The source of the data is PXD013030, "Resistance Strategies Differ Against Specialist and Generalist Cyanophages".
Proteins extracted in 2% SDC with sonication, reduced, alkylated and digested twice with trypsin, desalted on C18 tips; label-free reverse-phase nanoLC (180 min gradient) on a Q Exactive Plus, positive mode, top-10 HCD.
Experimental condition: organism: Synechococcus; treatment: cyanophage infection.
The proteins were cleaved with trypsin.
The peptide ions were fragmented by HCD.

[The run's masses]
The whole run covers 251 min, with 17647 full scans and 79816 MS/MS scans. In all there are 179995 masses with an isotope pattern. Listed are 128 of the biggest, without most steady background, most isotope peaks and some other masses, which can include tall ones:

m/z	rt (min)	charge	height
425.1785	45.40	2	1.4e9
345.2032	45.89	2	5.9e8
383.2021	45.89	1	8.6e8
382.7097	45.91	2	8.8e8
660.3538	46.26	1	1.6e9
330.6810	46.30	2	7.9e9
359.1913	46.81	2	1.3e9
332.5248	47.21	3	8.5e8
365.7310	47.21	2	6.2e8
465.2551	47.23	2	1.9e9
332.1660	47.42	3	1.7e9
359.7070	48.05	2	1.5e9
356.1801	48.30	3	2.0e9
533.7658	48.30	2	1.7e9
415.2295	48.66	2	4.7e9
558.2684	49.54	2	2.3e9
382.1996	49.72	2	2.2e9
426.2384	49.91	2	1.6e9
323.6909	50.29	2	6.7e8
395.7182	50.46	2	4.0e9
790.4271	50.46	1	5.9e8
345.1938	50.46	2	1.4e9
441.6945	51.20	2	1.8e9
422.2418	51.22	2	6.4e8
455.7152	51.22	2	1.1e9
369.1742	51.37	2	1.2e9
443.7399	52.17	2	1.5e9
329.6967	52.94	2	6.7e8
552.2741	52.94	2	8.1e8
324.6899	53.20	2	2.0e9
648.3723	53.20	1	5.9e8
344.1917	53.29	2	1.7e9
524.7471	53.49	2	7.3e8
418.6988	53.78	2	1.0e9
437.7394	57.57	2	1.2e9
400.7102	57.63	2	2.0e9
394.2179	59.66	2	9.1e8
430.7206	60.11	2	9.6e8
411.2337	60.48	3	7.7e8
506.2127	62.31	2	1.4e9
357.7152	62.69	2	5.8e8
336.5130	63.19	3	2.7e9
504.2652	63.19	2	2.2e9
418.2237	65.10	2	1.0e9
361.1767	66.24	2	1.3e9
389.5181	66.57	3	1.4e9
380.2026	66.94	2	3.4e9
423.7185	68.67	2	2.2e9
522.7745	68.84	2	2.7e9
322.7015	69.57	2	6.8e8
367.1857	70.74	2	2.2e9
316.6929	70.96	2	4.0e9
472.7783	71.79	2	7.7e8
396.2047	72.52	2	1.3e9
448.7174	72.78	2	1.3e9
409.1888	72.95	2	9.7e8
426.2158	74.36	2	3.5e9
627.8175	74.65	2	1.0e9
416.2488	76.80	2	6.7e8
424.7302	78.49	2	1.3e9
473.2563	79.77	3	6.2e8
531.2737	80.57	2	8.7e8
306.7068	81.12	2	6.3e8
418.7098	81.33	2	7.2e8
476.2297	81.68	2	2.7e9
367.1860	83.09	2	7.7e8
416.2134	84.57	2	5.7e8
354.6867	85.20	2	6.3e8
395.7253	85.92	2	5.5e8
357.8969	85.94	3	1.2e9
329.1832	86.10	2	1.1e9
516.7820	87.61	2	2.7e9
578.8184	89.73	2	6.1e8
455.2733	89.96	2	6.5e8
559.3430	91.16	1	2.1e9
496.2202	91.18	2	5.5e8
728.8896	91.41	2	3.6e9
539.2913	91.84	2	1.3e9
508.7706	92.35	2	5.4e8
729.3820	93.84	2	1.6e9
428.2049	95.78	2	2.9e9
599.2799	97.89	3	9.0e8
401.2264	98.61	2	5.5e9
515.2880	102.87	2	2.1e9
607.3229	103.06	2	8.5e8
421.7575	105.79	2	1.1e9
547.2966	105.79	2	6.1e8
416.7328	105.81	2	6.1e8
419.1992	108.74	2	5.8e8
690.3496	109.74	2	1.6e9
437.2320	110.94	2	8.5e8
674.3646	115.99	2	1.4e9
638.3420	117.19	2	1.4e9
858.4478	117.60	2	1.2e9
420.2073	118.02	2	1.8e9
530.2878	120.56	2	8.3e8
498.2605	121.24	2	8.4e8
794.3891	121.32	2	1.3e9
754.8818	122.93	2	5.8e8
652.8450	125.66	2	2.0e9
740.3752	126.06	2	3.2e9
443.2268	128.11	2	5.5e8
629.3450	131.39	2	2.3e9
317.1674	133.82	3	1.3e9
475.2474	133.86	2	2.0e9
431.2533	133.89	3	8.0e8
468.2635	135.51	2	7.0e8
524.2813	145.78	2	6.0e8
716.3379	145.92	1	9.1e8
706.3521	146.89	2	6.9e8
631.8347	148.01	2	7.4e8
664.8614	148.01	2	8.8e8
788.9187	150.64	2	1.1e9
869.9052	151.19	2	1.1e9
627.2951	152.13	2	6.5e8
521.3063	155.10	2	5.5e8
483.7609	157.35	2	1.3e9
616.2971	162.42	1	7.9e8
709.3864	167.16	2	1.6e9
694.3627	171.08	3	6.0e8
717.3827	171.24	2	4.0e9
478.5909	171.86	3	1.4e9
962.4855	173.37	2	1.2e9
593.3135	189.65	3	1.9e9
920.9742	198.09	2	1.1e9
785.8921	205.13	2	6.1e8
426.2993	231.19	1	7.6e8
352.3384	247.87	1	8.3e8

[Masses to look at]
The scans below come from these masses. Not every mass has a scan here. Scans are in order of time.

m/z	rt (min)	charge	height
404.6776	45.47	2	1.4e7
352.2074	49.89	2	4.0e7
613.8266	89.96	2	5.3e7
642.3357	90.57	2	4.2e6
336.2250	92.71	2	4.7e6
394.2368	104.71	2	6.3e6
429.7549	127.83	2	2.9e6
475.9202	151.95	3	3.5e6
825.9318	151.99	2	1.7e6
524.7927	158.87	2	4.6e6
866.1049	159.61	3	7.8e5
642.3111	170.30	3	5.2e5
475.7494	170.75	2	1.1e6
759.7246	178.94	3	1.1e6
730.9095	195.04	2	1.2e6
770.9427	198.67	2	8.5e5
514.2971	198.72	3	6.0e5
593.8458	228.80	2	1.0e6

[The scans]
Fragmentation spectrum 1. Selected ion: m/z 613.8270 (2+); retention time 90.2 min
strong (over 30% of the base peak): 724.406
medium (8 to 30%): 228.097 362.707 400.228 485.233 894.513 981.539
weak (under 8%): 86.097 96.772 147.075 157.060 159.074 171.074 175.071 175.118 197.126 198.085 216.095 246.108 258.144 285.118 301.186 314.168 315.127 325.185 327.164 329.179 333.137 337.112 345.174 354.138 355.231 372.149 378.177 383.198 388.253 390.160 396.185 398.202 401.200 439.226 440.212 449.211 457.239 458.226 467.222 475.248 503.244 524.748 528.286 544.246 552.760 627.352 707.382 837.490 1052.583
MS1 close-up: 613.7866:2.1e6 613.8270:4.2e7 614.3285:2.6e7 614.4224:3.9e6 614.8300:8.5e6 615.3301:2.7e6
Call: SSASGLPVQPQR
Assignment confidence: 0.99
Annotated peaks: y1 = 175.12, y3 = 400.23, y4 = 528.29, y5 = 627.35, y6 = 724.41, y6^2 = 362.71, y7 = 837.49, y8 = 894.51, y9 = 981.54, y10 = 1052.58, b2 = 175.07, b3 = 246.11, b4 = 333.14, b5 = 390.16, b6 = 503.24, y3-17 = 383.20, y6-17 = 707.38, b2-18 = 157.06, b3-18 = 228.10, b4-18 = 315.13, b5-18 = 372.15, b6-18 = 485.23, a2 = 147.08, a6 = 475.25, SA internal = 159.07, PV internal = 197.13, ASG-18 internal = 198.09, ASG internal = 216.10, SGL internal = 258.14, PVQ internal = 325.19, ASGL internal = 329.18, L/I immonium = 86.10

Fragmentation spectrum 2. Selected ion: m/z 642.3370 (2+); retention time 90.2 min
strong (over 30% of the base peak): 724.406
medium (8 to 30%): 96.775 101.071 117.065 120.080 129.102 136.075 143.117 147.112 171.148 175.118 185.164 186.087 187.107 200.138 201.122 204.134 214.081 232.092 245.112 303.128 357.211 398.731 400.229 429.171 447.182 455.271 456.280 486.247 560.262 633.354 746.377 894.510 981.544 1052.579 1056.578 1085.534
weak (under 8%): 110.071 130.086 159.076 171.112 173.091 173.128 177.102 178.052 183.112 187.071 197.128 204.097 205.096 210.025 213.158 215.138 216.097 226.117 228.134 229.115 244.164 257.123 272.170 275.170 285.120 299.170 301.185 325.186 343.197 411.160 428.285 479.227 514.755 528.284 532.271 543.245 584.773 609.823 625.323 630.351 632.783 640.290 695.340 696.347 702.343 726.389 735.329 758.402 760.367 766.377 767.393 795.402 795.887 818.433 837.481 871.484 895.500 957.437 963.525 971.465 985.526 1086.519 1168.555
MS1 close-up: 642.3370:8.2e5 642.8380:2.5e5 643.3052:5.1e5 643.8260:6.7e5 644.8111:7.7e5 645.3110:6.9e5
Against scan 1, the neutral mass is about 57.02 Da heavier. Shared peaks include that scan's y1, y3, y4, y6, y7, y8, y9 and y10. Shifted by that mass: scan 1's b2 to 232.09, b3 to 303.13, b5 to 447.18, b6 to 560.26.
Call: [Carbamidomethyl]-SSASGLPVQPQR
Assignment confidence: 0.70
Annotated peaks: y1 = 175.12, y3 = 400.23, y4 = 528.28, y6 = 724.41, y7 = 837.48, y8 = 894.51, y9 = 981.54, y10 = 1052.58, b2 = 232.09, b3 = 303.13, b5 = 447.18, b6 = 560.26, y9-18 = 963.53, b2-18 = 214.08, b3-18 = 285.12, b5-18 = 429.17, a1 = 117.07, a2 = 204.10, a6 = 532.27, ASG internal = 216.10, PVQ internal = 325.19, Q immonium = 101.07

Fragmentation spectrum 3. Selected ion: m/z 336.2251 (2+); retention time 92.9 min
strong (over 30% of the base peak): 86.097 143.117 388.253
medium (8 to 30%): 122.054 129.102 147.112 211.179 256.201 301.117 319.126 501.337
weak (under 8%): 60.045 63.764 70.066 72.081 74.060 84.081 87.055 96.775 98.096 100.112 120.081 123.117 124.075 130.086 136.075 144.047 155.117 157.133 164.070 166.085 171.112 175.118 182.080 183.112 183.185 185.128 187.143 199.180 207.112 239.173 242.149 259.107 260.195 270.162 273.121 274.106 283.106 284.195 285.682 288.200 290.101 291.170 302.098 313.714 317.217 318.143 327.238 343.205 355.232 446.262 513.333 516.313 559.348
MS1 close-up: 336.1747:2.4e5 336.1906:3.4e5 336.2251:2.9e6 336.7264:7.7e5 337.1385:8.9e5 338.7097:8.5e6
Call: VAAIGIK
Assignment confidence: 0.55
Annotated peaks: y1 = 147.11, y2 = 260.20, y3 = 317.22, y5 = 501.34, b2 = 171.11, b3 = 242.15, b4 = 355.23, y1-18 = 129.10, y1-17 = 130.09, a2 = 143.12, a4 = 327.24, AI-28 internal = 157.13, AI internal = 185.13, IGI internal = 284.20, V immonium = 72.08, K-17 immonium = 84.08, L/I immonium = 86.10

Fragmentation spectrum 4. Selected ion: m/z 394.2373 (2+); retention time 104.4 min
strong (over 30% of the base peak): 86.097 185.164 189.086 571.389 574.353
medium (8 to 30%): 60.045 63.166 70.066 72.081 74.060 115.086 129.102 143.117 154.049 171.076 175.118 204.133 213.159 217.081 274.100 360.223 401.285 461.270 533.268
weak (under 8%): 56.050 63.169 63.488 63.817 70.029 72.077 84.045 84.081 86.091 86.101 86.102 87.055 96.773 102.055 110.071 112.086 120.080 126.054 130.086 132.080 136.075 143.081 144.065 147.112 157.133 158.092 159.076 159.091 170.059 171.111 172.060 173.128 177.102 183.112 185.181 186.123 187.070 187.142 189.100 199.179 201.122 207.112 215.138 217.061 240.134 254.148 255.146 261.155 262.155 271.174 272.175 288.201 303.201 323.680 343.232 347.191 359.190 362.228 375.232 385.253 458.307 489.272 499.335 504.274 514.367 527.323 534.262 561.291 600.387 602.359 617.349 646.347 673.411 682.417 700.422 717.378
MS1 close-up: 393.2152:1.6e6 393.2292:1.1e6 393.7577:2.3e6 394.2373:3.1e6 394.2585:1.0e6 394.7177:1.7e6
Call: SEGILIR
Assignment confidence: 0.99
Annotated peaks: y1 = 175.12, y2 = 288.20, y3 = 401.29, y4 = 514.37, y5 = 571.39, b2 = 217.08, b3 = 274.10, y1-17 = 158.09, y2-17 = 271.17, y6-18 = 682.42, a1 = 60.05, a2 = 189.09, E-18 immonium = 84.05, L/I immonium = 86.10, E immonium = 102.06, R-17 immonium = 112.09
Likely interfering peptide: LVITGVGK (2+), giving y1 = 147.11, y2 = 204.13, b2 = 213.16, y3 = 303.20, y4 = 360.22, y5 = 461.27, y6 = 574.35

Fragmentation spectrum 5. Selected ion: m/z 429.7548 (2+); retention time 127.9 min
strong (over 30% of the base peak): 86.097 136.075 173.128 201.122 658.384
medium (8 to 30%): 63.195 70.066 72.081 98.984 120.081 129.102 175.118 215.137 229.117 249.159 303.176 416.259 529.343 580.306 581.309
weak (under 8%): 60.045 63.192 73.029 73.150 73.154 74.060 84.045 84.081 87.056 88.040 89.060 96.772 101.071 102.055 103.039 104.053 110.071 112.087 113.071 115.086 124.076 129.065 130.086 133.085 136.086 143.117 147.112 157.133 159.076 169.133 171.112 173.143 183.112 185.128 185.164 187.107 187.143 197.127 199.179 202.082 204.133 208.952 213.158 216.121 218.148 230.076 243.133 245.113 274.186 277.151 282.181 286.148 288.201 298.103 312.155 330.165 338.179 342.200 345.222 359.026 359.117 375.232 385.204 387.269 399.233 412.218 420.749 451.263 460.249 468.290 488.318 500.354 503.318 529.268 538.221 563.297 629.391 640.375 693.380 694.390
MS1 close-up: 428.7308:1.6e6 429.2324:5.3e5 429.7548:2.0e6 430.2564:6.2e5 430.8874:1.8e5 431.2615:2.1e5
Call: SLELLQR
Assignment confidence: 0.99
Annotated peaks: y1 = 175.12, y2 = 303.18, y3 = 416.26, y4 = 529.34, y5 = 658.38, b2 = 201.12, b3 = 330.17, y2-17 = 286.15, y3-17 = 399.23, y5-18 = 640.38, b2-18 = 183.11, b3-18 = 312.16, a1 = 60.05, a2 = 173.13, prec-18^2 = 420.75, LE-28 internal = 215.14, LE internal = 243.13, E-18 immonium = 84.05, L/I immonium = 86.10, Q immonium = 101.07, E immonium = 102.06, R-17 immonium = 112.09

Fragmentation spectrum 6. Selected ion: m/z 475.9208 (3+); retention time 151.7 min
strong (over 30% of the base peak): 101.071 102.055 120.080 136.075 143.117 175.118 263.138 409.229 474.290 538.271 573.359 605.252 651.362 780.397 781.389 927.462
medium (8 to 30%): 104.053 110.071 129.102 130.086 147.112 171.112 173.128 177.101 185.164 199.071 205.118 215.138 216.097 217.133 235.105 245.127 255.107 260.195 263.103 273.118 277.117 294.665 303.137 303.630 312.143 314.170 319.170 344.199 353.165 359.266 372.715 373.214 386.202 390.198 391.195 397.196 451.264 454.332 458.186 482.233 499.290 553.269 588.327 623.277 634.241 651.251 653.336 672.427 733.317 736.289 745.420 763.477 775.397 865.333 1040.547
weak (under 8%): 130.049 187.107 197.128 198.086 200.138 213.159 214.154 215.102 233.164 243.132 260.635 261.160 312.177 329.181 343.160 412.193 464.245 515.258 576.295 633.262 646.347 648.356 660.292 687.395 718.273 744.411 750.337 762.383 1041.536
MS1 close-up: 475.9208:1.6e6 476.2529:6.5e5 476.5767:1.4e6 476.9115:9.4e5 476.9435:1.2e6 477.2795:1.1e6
Call: IGSQIFELEPHR
Assignment confidence: 0.99
Annotated peaks: y1 = 175.12, y2 = 312.18, y3 = 409.23, y3^2 = 205.12, y4 = 538.27, y6 = 780.40, y7 = 927.46, y8 = 1040.55, b2 = 171.11, b4 = 386.20, b5 = 499.29, b6 = 646.35, b7 = 775.40, y4-18^2 = 260.64, y6-18 = 762.38, y9-17^2 = 576.30, a2 = 143.12, GSQ-18 internal = 255.11, GSQ internal = 273.12, SQI internal = 329.18, IFE internal = 390.20, Q immonium = 101.07, E immonium = 102.06, H immonium = 110.07, F immonium = 120.08

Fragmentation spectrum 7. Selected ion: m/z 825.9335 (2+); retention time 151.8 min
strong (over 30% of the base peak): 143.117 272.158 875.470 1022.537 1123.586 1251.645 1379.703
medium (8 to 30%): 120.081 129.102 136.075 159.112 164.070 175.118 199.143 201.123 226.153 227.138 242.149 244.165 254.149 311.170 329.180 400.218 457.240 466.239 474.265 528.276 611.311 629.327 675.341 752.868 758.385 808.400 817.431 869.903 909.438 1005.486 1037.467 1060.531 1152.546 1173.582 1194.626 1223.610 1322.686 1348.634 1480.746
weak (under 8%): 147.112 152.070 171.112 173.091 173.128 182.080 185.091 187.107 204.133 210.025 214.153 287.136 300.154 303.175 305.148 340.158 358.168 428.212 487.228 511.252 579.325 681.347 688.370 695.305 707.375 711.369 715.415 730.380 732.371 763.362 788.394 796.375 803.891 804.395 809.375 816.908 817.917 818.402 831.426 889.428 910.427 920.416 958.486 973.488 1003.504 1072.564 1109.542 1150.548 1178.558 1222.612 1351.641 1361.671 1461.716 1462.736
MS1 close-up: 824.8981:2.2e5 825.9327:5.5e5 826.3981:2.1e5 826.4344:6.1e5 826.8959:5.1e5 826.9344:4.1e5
Call: [Carbamidomethyl]-ITGAGATFPAQIYQR
Assignment confidence: 0.85
Annotated peaks: y1 = 175.12, y2 = 303.18, y3 = 466.24, y4 = 579.33, y5 = 707.38, y7 = 875.47, y8 = 1022.54, y9 = 1123.59, y10 = 1194.63, y11 = 1251.65, y12 = 1322.69, y13 = 1379.70, y14 = 1480.75, b1 = 171.11, b2 = 272.16, b3 = 329.18, b4 = 400.22, b5 = 457.24, b6 = 528.28, b7 = 629.33, y13-18^2 = 681.35, y14-18 = 1462.74, y14-17^2 = 732.37, b2-18 = 254.15, b3-18 = 311.17, b7-18 = 611.31, b8-18 = 758.39, a1 = 143.12, a2 = 244.17, AT internal = 173.09, QI-28 internal = 214.15, QI internal = 242.15, TGAG internal = 287.14, F immonium = 120.08, Y immonium = 136.08

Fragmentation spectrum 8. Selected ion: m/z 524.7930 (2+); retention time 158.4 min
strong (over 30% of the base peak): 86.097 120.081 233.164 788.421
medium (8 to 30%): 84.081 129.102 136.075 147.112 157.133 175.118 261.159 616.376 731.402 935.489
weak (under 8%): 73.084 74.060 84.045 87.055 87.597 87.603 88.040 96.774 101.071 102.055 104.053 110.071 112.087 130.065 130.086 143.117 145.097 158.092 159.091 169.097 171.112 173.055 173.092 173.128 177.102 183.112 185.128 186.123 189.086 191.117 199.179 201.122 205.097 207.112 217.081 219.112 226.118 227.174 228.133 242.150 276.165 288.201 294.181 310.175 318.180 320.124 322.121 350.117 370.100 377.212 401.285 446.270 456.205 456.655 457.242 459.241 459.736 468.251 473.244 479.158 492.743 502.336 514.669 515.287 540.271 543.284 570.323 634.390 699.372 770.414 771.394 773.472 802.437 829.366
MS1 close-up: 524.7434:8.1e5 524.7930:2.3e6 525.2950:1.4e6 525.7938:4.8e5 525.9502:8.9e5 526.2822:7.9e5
Call: LFGDNTLLR
Assignment confidence: 0.99
Annotated peaks: y1 = 175.12, y2 = 288.20, y3 = 401.29, y4 = 502.34, y5 = 616.38, y6 = 731.40, y7 = 788.42, y8 = 935.49, y8^2 = 468.25, b2 = 261.16, b3 = 318.18, y1-17 = 158.09, y7-18 = 770.41, y7-17 = 771.39, y8-18^2 = 459.24, y8-17^2 = 459.74, a2 = 233.16, GD internal = 173.06, FG-28 internal = 177.10, LL-28 internal = 199.18, FG internal = 205.10, LL internal = 227.17, FGD internal = 320.12, T immonium = 74.06, L/I immonium = 86.10, N immonium = 87.06, D immonium = 88.04, R-17 immonium = 112.09, F immonium = 120.08

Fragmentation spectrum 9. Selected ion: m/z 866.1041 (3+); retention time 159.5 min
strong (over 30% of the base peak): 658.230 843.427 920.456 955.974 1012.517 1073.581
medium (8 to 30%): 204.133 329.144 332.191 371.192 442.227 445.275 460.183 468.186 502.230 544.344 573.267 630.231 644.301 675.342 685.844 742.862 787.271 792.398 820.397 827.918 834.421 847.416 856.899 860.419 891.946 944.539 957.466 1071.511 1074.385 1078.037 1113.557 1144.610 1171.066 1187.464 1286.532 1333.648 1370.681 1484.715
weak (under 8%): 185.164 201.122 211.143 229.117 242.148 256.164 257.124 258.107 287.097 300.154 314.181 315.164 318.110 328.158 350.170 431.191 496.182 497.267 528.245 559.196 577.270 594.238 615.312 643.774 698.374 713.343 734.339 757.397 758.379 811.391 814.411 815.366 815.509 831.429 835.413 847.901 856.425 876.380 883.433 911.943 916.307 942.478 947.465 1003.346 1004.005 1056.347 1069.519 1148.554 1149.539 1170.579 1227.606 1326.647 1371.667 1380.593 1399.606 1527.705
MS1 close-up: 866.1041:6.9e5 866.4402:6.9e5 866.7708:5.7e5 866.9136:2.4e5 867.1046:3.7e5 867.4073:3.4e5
Call: AALDAMLAGQAVNPEQRPSVGC[Carbamidomethyl]NVK
Assignment confidence: 0.99
Annotated peaks: y5 = 577.27, y8 = 860.42, y12 = 1370.68, y12^2 = 685.84, y13 = 1484.72, y13^2 = 742.86, y14^2 = 792.40, y15^2 = 827.92, y16^2 = 891.95, y17^2 = 920.46, y18^2 = 955.97, y19^2 = 1012.52, y20^2 = 1078.04, y21^2 = 1113.56, y22^2 = 1171.07, y23^2 = 1227.61, b3 = 256.16, b4 = 371.19, b5 = 442.23, b6 = 573.27, b8 = 757.40, b9 = 814.41, b10 = 942.48, y16-17^2 = 883.43, y17-17^2 = 911.94, y18-17^2 = 947.47, y19-17^2 = 1004.01, y20-17^2 = 1069.52, LD-28 internal = 201.12, LD internal = 229.12, LAG internal = 242.15, AGQ internal = 257.12, EQ internal = 258.11, ALD internal = 300.15, DAM internal = 318.11, AGQA internal = 328.16, LDAM internal = 431.19

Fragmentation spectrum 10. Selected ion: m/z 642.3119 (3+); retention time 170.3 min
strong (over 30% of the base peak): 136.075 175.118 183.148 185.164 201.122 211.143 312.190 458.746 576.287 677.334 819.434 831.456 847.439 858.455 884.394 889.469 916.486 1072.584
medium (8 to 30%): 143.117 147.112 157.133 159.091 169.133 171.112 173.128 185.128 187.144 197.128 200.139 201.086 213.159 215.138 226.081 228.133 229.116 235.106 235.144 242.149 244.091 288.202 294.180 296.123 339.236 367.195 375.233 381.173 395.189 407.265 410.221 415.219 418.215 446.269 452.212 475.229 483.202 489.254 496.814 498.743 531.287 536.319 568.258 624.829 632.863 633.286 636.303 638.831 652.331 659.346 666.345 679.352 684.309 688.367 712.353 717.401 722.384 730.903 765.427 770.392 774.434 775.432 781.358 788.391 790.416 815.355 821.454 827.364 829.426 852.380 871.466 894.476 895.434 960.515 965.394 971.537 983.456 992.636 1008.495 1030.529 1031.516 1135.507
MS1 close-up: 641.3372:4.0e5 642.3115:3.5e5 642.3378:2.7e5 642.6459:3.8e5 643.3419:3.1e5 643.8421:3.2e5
Call: FC[Carbamidomethyl]KEEAEALGLTSAGWR
Assignment confidence: 0.99
Annotated peaks: y1 = 175.12, y3 = 418.22, y4 = 489.25, y5 = 576.29, y6 = 677.33, y7 = 790.42, y8 = 847.44, y9 = 960.52, b8 = 965.39, b8^2 = 483.20, b10 = 1135.51, b10^2 = 568.26, y8-18 = 829.43, y8-18^2 = 415.22, prec-18^3 = 636.30, ALG internal = 242.15, W immonium = 159.09

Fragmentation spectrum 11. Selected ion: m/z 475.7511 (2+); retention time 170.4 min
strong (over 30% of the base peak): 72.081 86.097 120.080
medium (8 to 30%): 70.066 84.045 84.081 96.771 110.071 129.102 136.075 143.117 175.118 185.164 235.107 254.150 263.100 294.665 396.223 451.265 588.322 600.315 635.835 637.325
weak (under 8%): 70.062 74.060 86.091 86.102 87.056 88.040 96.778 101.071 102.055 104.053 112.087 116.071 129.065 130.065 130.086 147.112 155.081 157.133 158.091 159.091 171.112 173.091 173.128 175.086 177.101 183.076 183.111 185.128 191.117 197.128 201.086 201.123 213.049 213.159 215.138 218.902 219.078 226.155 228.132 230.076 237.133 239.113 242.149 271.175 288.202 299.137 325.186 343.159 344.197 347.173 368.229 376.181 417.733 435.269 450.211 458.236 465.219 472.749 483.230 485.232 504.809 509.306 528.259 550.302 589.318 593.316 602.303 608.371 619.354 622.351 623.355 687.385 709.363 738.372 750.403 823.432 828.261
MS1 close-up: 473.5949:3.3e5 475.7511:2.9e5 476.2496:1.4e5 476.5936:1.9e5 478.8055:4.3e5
Call: EALSDFLR
Assignment confidence: 0.95
Annotated peaks: y1 = 175.12, y2 = 288.20, y3 = 435.27, y4 = 550.30, y5 = 637.33, y6 = 750.40, b2 = 201.09, y1-17 = 158.09, y2-17 = 271.18, b2-18 = 183.08, a1 = 102.06, a2 = 173.09, E-18 immonium = 84.05, L/I immonium = 86.10, D immonium = 88.04, R-17 immonium = 112.09, F immonium = 120.08

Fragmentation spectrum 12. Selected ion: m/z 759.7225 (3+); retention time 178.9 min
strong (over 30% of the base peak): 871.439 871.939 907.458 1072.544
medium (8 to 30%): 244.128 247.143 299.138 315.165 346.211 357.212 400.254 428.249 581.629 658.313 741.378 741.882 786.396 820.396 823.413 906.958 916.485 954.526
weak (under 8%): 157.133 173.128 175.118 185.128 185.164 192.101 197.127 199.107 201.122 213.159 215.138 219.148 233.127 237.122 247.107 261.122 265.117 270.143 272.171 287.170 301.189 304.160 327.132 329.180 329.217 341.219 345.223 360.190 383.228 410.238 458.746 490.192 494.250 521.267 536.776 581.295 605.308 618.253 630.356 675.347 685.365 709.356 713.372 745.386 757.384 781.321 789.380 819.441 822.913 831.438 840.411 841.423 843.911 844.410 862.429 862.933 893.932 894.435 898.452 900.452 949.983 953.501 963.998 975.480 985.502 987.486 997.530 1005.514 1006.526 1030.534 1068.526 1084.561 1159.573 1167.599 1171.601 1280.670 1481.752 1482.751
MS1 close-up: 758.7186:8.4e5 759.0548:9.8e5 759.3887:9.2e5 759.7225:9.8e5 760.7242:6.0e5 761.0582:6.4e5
Call: YTIVIDPGHGGPDPGAVGIDGLR picked at isotope +1
Assignment confidence: 0.90
Annotated peaks: y1 = 175.12, y3 = 345.22, y5^2 = 287.17, y6 = 630.36, y10 = 954.53, y15^2 = 709.36, y17^2 = 786.40, y18^2 = 843.91, y19^2 = 900.45, y20^2 = 949.98, y21^2 = 1006.53, b2 = 265.12, y21-18^2 = 997.53, b2-18 = 247.11, b3-18 = 360.19, a2 = 237.12, y18^2 13C = 844.41

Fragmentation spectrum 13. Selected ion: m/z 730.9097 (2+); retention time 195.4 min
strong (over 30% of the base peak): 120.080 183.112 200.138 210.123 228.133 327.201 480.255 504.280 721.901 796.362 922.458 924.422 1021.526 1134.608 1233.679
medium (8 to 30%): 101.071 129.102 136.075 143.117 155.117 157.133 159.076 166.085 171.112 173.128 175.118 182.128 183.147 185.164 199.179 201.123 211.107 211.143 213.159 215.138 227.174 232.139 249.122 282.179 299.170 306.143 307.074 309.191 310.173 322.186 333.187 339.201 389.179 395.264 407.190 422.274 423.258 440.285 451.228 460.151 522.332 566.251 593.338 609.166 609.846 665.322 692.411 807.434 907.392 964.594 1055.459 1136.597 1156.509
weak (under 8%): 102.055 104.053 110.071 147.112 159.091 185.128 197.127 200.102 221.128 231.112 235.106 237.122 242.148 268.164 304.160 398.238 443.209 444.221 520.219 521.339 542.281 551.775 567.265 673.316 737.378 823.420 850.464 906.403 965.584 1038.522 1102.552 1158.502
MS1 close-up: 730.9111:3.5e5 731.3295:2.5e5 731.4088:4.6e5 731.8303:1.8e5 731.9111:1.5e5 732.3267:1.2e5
Call: QVVLVDDVIFTGR
Assignment confidence: 0.99
Annotated peaks: y1 = 175.12, y2 = 232.14, y3 = 333.19, y4 = 480.26, y5 = 593.34, y6 = 692.41, y7 = 807.43, y8 = 922.46, y9 = 1021.53, y10 = 1134.61, y11 = 1233.68, b2 = 228.13, b3 = 327.20, b4 = 440.29, b2-18 = 210.12, b2-17 = 211.11, b3-18 = 309.19, b3-17 = 310.17, b4-18 = 422.27, b4-17 = 423.26, b5-18 = 521.34, b8-18 = 850.46, a1 = 101.07, a2 = 200.14, prec-18^2 = 721.90, TG internal = 159.08, VL-28 internal = 185.16, VL internal = 213.16, FT-28 internal = 221.13, FT-18 internal = 231.11, FT internal = 249.12, FTG internal = 306.14, LVDD internal = 443.21, F immonium = 120.08

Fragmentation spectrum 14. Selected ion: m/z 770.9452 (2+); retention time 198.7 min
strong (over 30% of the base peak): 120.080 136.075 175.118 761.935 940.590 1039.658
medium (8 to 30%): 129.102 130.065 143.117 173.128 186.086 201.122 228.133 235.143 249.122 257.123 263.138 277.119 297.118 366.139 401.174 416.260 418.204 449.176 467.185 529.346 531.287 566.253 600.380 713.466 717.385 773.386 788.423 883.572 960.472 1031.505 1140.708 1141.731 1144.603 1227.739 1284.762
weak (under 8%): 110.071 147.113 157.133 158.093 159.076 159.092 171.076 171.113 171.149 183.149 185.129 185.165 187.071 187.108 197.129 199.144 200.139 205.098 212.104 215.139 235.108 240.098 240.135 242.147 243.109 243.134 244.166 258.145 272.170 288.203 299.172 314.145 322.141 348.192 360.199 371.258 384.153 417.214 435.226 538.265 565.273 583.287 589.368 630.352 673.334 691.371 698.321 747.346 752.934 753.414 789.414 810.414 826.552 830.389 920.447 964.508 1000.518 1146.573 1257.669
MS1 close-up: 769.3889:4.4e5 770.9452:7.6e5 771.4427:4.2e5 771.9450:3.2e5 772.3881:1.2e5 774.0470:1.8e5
Call: QGAGSTVGGILAIGLAR
Assignment confidence: 0.99
Annotated peaks: y1 = 175.12, y4 = 416.26, y5 = 529.35, y6 = 600.38, y7 = 713.47, y8 = 826.55, y9 = 883.57, y10 = 940.59, y11 = 1039.66, y12 = 1140.71, y13 = 1227.74, y14 = 1284.76, b2 = 186.09, b3 = 257.12, b4 = 314.15, b5 = 401.17, b3-17 = 240.10, b4-17 = 297.12, b5-17 = 384.15, b7-18 = 583.29, b10-18 = 810.41, a2 = 158.09, prec-18^2 = 761.94, GI-28 internal = 143.12, LA-28 internal = 157.13, GI internal = 171.11, TV-28 internal = 173.13, LA internal = 185.13, TV internal = 201.12, GGI internal = 228.13, TVG-18 internal = 240.14, AIG internal = 242.15, TVG internal = 258.15

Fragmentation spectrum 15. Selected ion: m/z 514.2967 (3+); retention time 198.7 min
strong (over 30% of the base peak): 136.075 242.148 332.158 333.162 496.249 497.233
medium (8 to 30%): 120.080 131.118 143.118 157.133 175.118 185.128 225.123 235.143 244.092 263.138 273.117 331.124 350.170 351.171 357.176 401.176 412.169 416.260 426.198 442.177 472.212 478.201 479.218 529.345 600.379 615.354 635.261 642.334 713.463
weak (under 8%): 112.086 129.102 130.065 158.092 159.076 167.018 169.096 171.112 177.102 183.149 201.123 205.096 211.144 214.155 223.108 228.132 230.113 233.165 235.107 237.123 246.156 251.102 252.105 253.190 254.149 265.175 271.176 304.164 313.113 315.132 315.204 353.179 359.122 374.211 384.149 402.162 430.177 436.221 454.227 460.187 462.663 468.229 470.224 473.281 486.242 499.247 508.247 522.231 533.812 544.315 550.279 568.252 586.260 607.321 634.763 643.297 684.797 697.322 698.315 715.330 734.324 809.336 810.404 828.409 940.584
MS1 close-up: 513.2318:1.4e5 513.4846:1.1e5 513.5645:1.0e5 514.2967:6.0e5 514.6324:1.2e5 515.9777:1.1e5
Same neutral mass as scan 14, in a different charge state and at about the same time. Shared peaks include scan 14's b5, y1, y4, y5, y6, y7 and y10.
Call: QGAGSTVGGILAIGLAR
Assignment confidence: 0.99
Annotated peaks: y1 = 175.12, y2 = 246.16, y4 = 416.26, y5 = 529.35, y5^2 = 265.18, y6 = 600.38, y7 = 713.46, y10 = 940.58, b5 = 401.18, b9 = 715.33, b10 = 828.41, b5-17 = 384.15, b9-18 = 697.32, b9-17 = 698.32, b10-18 = 810.40, a2 = 158.09, R-17 immonium = 112.09

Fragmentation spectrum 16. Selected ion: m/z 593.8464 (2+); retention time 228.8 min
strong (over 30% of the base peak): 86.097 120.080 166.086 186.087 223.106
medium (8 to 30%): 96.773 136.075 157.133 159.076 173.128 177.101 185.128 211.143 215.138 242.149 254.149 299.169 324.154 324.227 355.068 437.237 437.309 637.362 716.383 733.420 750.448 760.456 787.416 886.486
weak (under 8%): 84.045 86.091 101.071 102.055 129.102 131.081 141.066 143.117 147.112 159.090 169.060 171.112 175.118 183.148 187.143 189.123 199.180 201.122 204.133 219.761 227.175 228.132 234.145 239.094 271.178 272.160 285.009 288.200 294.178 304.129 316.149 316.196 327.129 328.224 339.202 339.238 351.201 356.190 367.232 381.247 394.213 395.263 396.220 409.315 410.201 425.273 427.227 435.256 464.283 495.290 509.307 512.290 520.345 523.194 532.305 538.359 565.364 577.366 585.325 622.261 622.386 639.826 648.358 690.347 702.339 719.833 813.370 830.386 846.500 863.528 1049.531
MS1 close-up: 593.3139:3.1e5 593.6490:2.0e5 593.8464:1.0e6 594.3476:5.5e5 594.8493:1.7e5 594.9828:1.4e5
Call: ANLQPLLITGF
Assignment confidence: 0.99
Annotated peaks: y1 = 166.09, y2 = 223.11, y3 = 324.15, y4 = 437.24, y7 = 760.46, b2 = 186.09, b3 = 299.17, b4 = 427.23, b6 = 637.36, b7 = 750.45, b8 = 863.53, y5-18 = 532.31, b2-17 = 169.06, b4-17 = 410.20, b7-17 = 733.42, b8-17 = 846.50, a3 = 271.18, prec-17^2 = 585.33, TG-28 internal = 131.08, TG-18 internal = 141.07, TG internal = 159.08, PL-28 internal = 183.15, IT-28 internal = 187.14, LL-28 internal = 199.18, PL internal = 211.14, IT internal = 215.14, LL internal = 227.18, NL internal = 228.13, LQ internal = 242.15, ITG-18 internal = 254.15, ITG internal = 272.16, PLL internal = 324.23, LQP internal = 339.20, NLQ internal = 356.19, PLLI internal = 437.31, PLLIT internal = 538.36, Q-17 immonium = 84.05, L/I immonium = 86.10, Q immonium = 101.07, F immonium = 120.08

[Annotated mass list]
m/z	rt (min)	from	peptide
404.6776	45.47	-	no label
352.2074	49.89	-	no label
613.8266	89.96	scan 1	SSASGLPVQPQR
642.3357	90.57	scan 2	[Carbamidomethyl]-SSASGLPVQPQR (uncertain)
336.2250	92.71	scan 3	VAAIGIK (uncertain)
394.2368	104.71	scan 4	SEGILIR
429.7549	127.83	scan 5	SLELLQR
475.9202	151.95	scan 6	IGSQIFELEPHR
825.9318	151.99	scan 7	[Carbamidomethyl]-ITGAGATFPAQIYQR
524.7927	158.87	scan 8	LFGDNTLLR
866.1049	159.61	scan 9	AALDAMLAGQAVNPEQRPSVGC[Carbamidomethyl]NVK
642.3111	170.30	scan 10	FC[Carbamidomethyl]KEEAEALGLTSAGWR
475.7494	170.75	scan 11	EALSDFLR
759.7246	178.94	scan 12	YTIVIDPGHGGPDPGAVGIDGLR picked at isotope +1
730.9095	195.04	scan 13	QVVLVDDVIFTGR
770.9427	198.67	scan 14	QGAGSTVGGILAIGLAR
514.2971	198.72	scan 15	QGAGSTVGGILAIGLAR
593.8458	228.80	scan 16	ANLQPLLITGF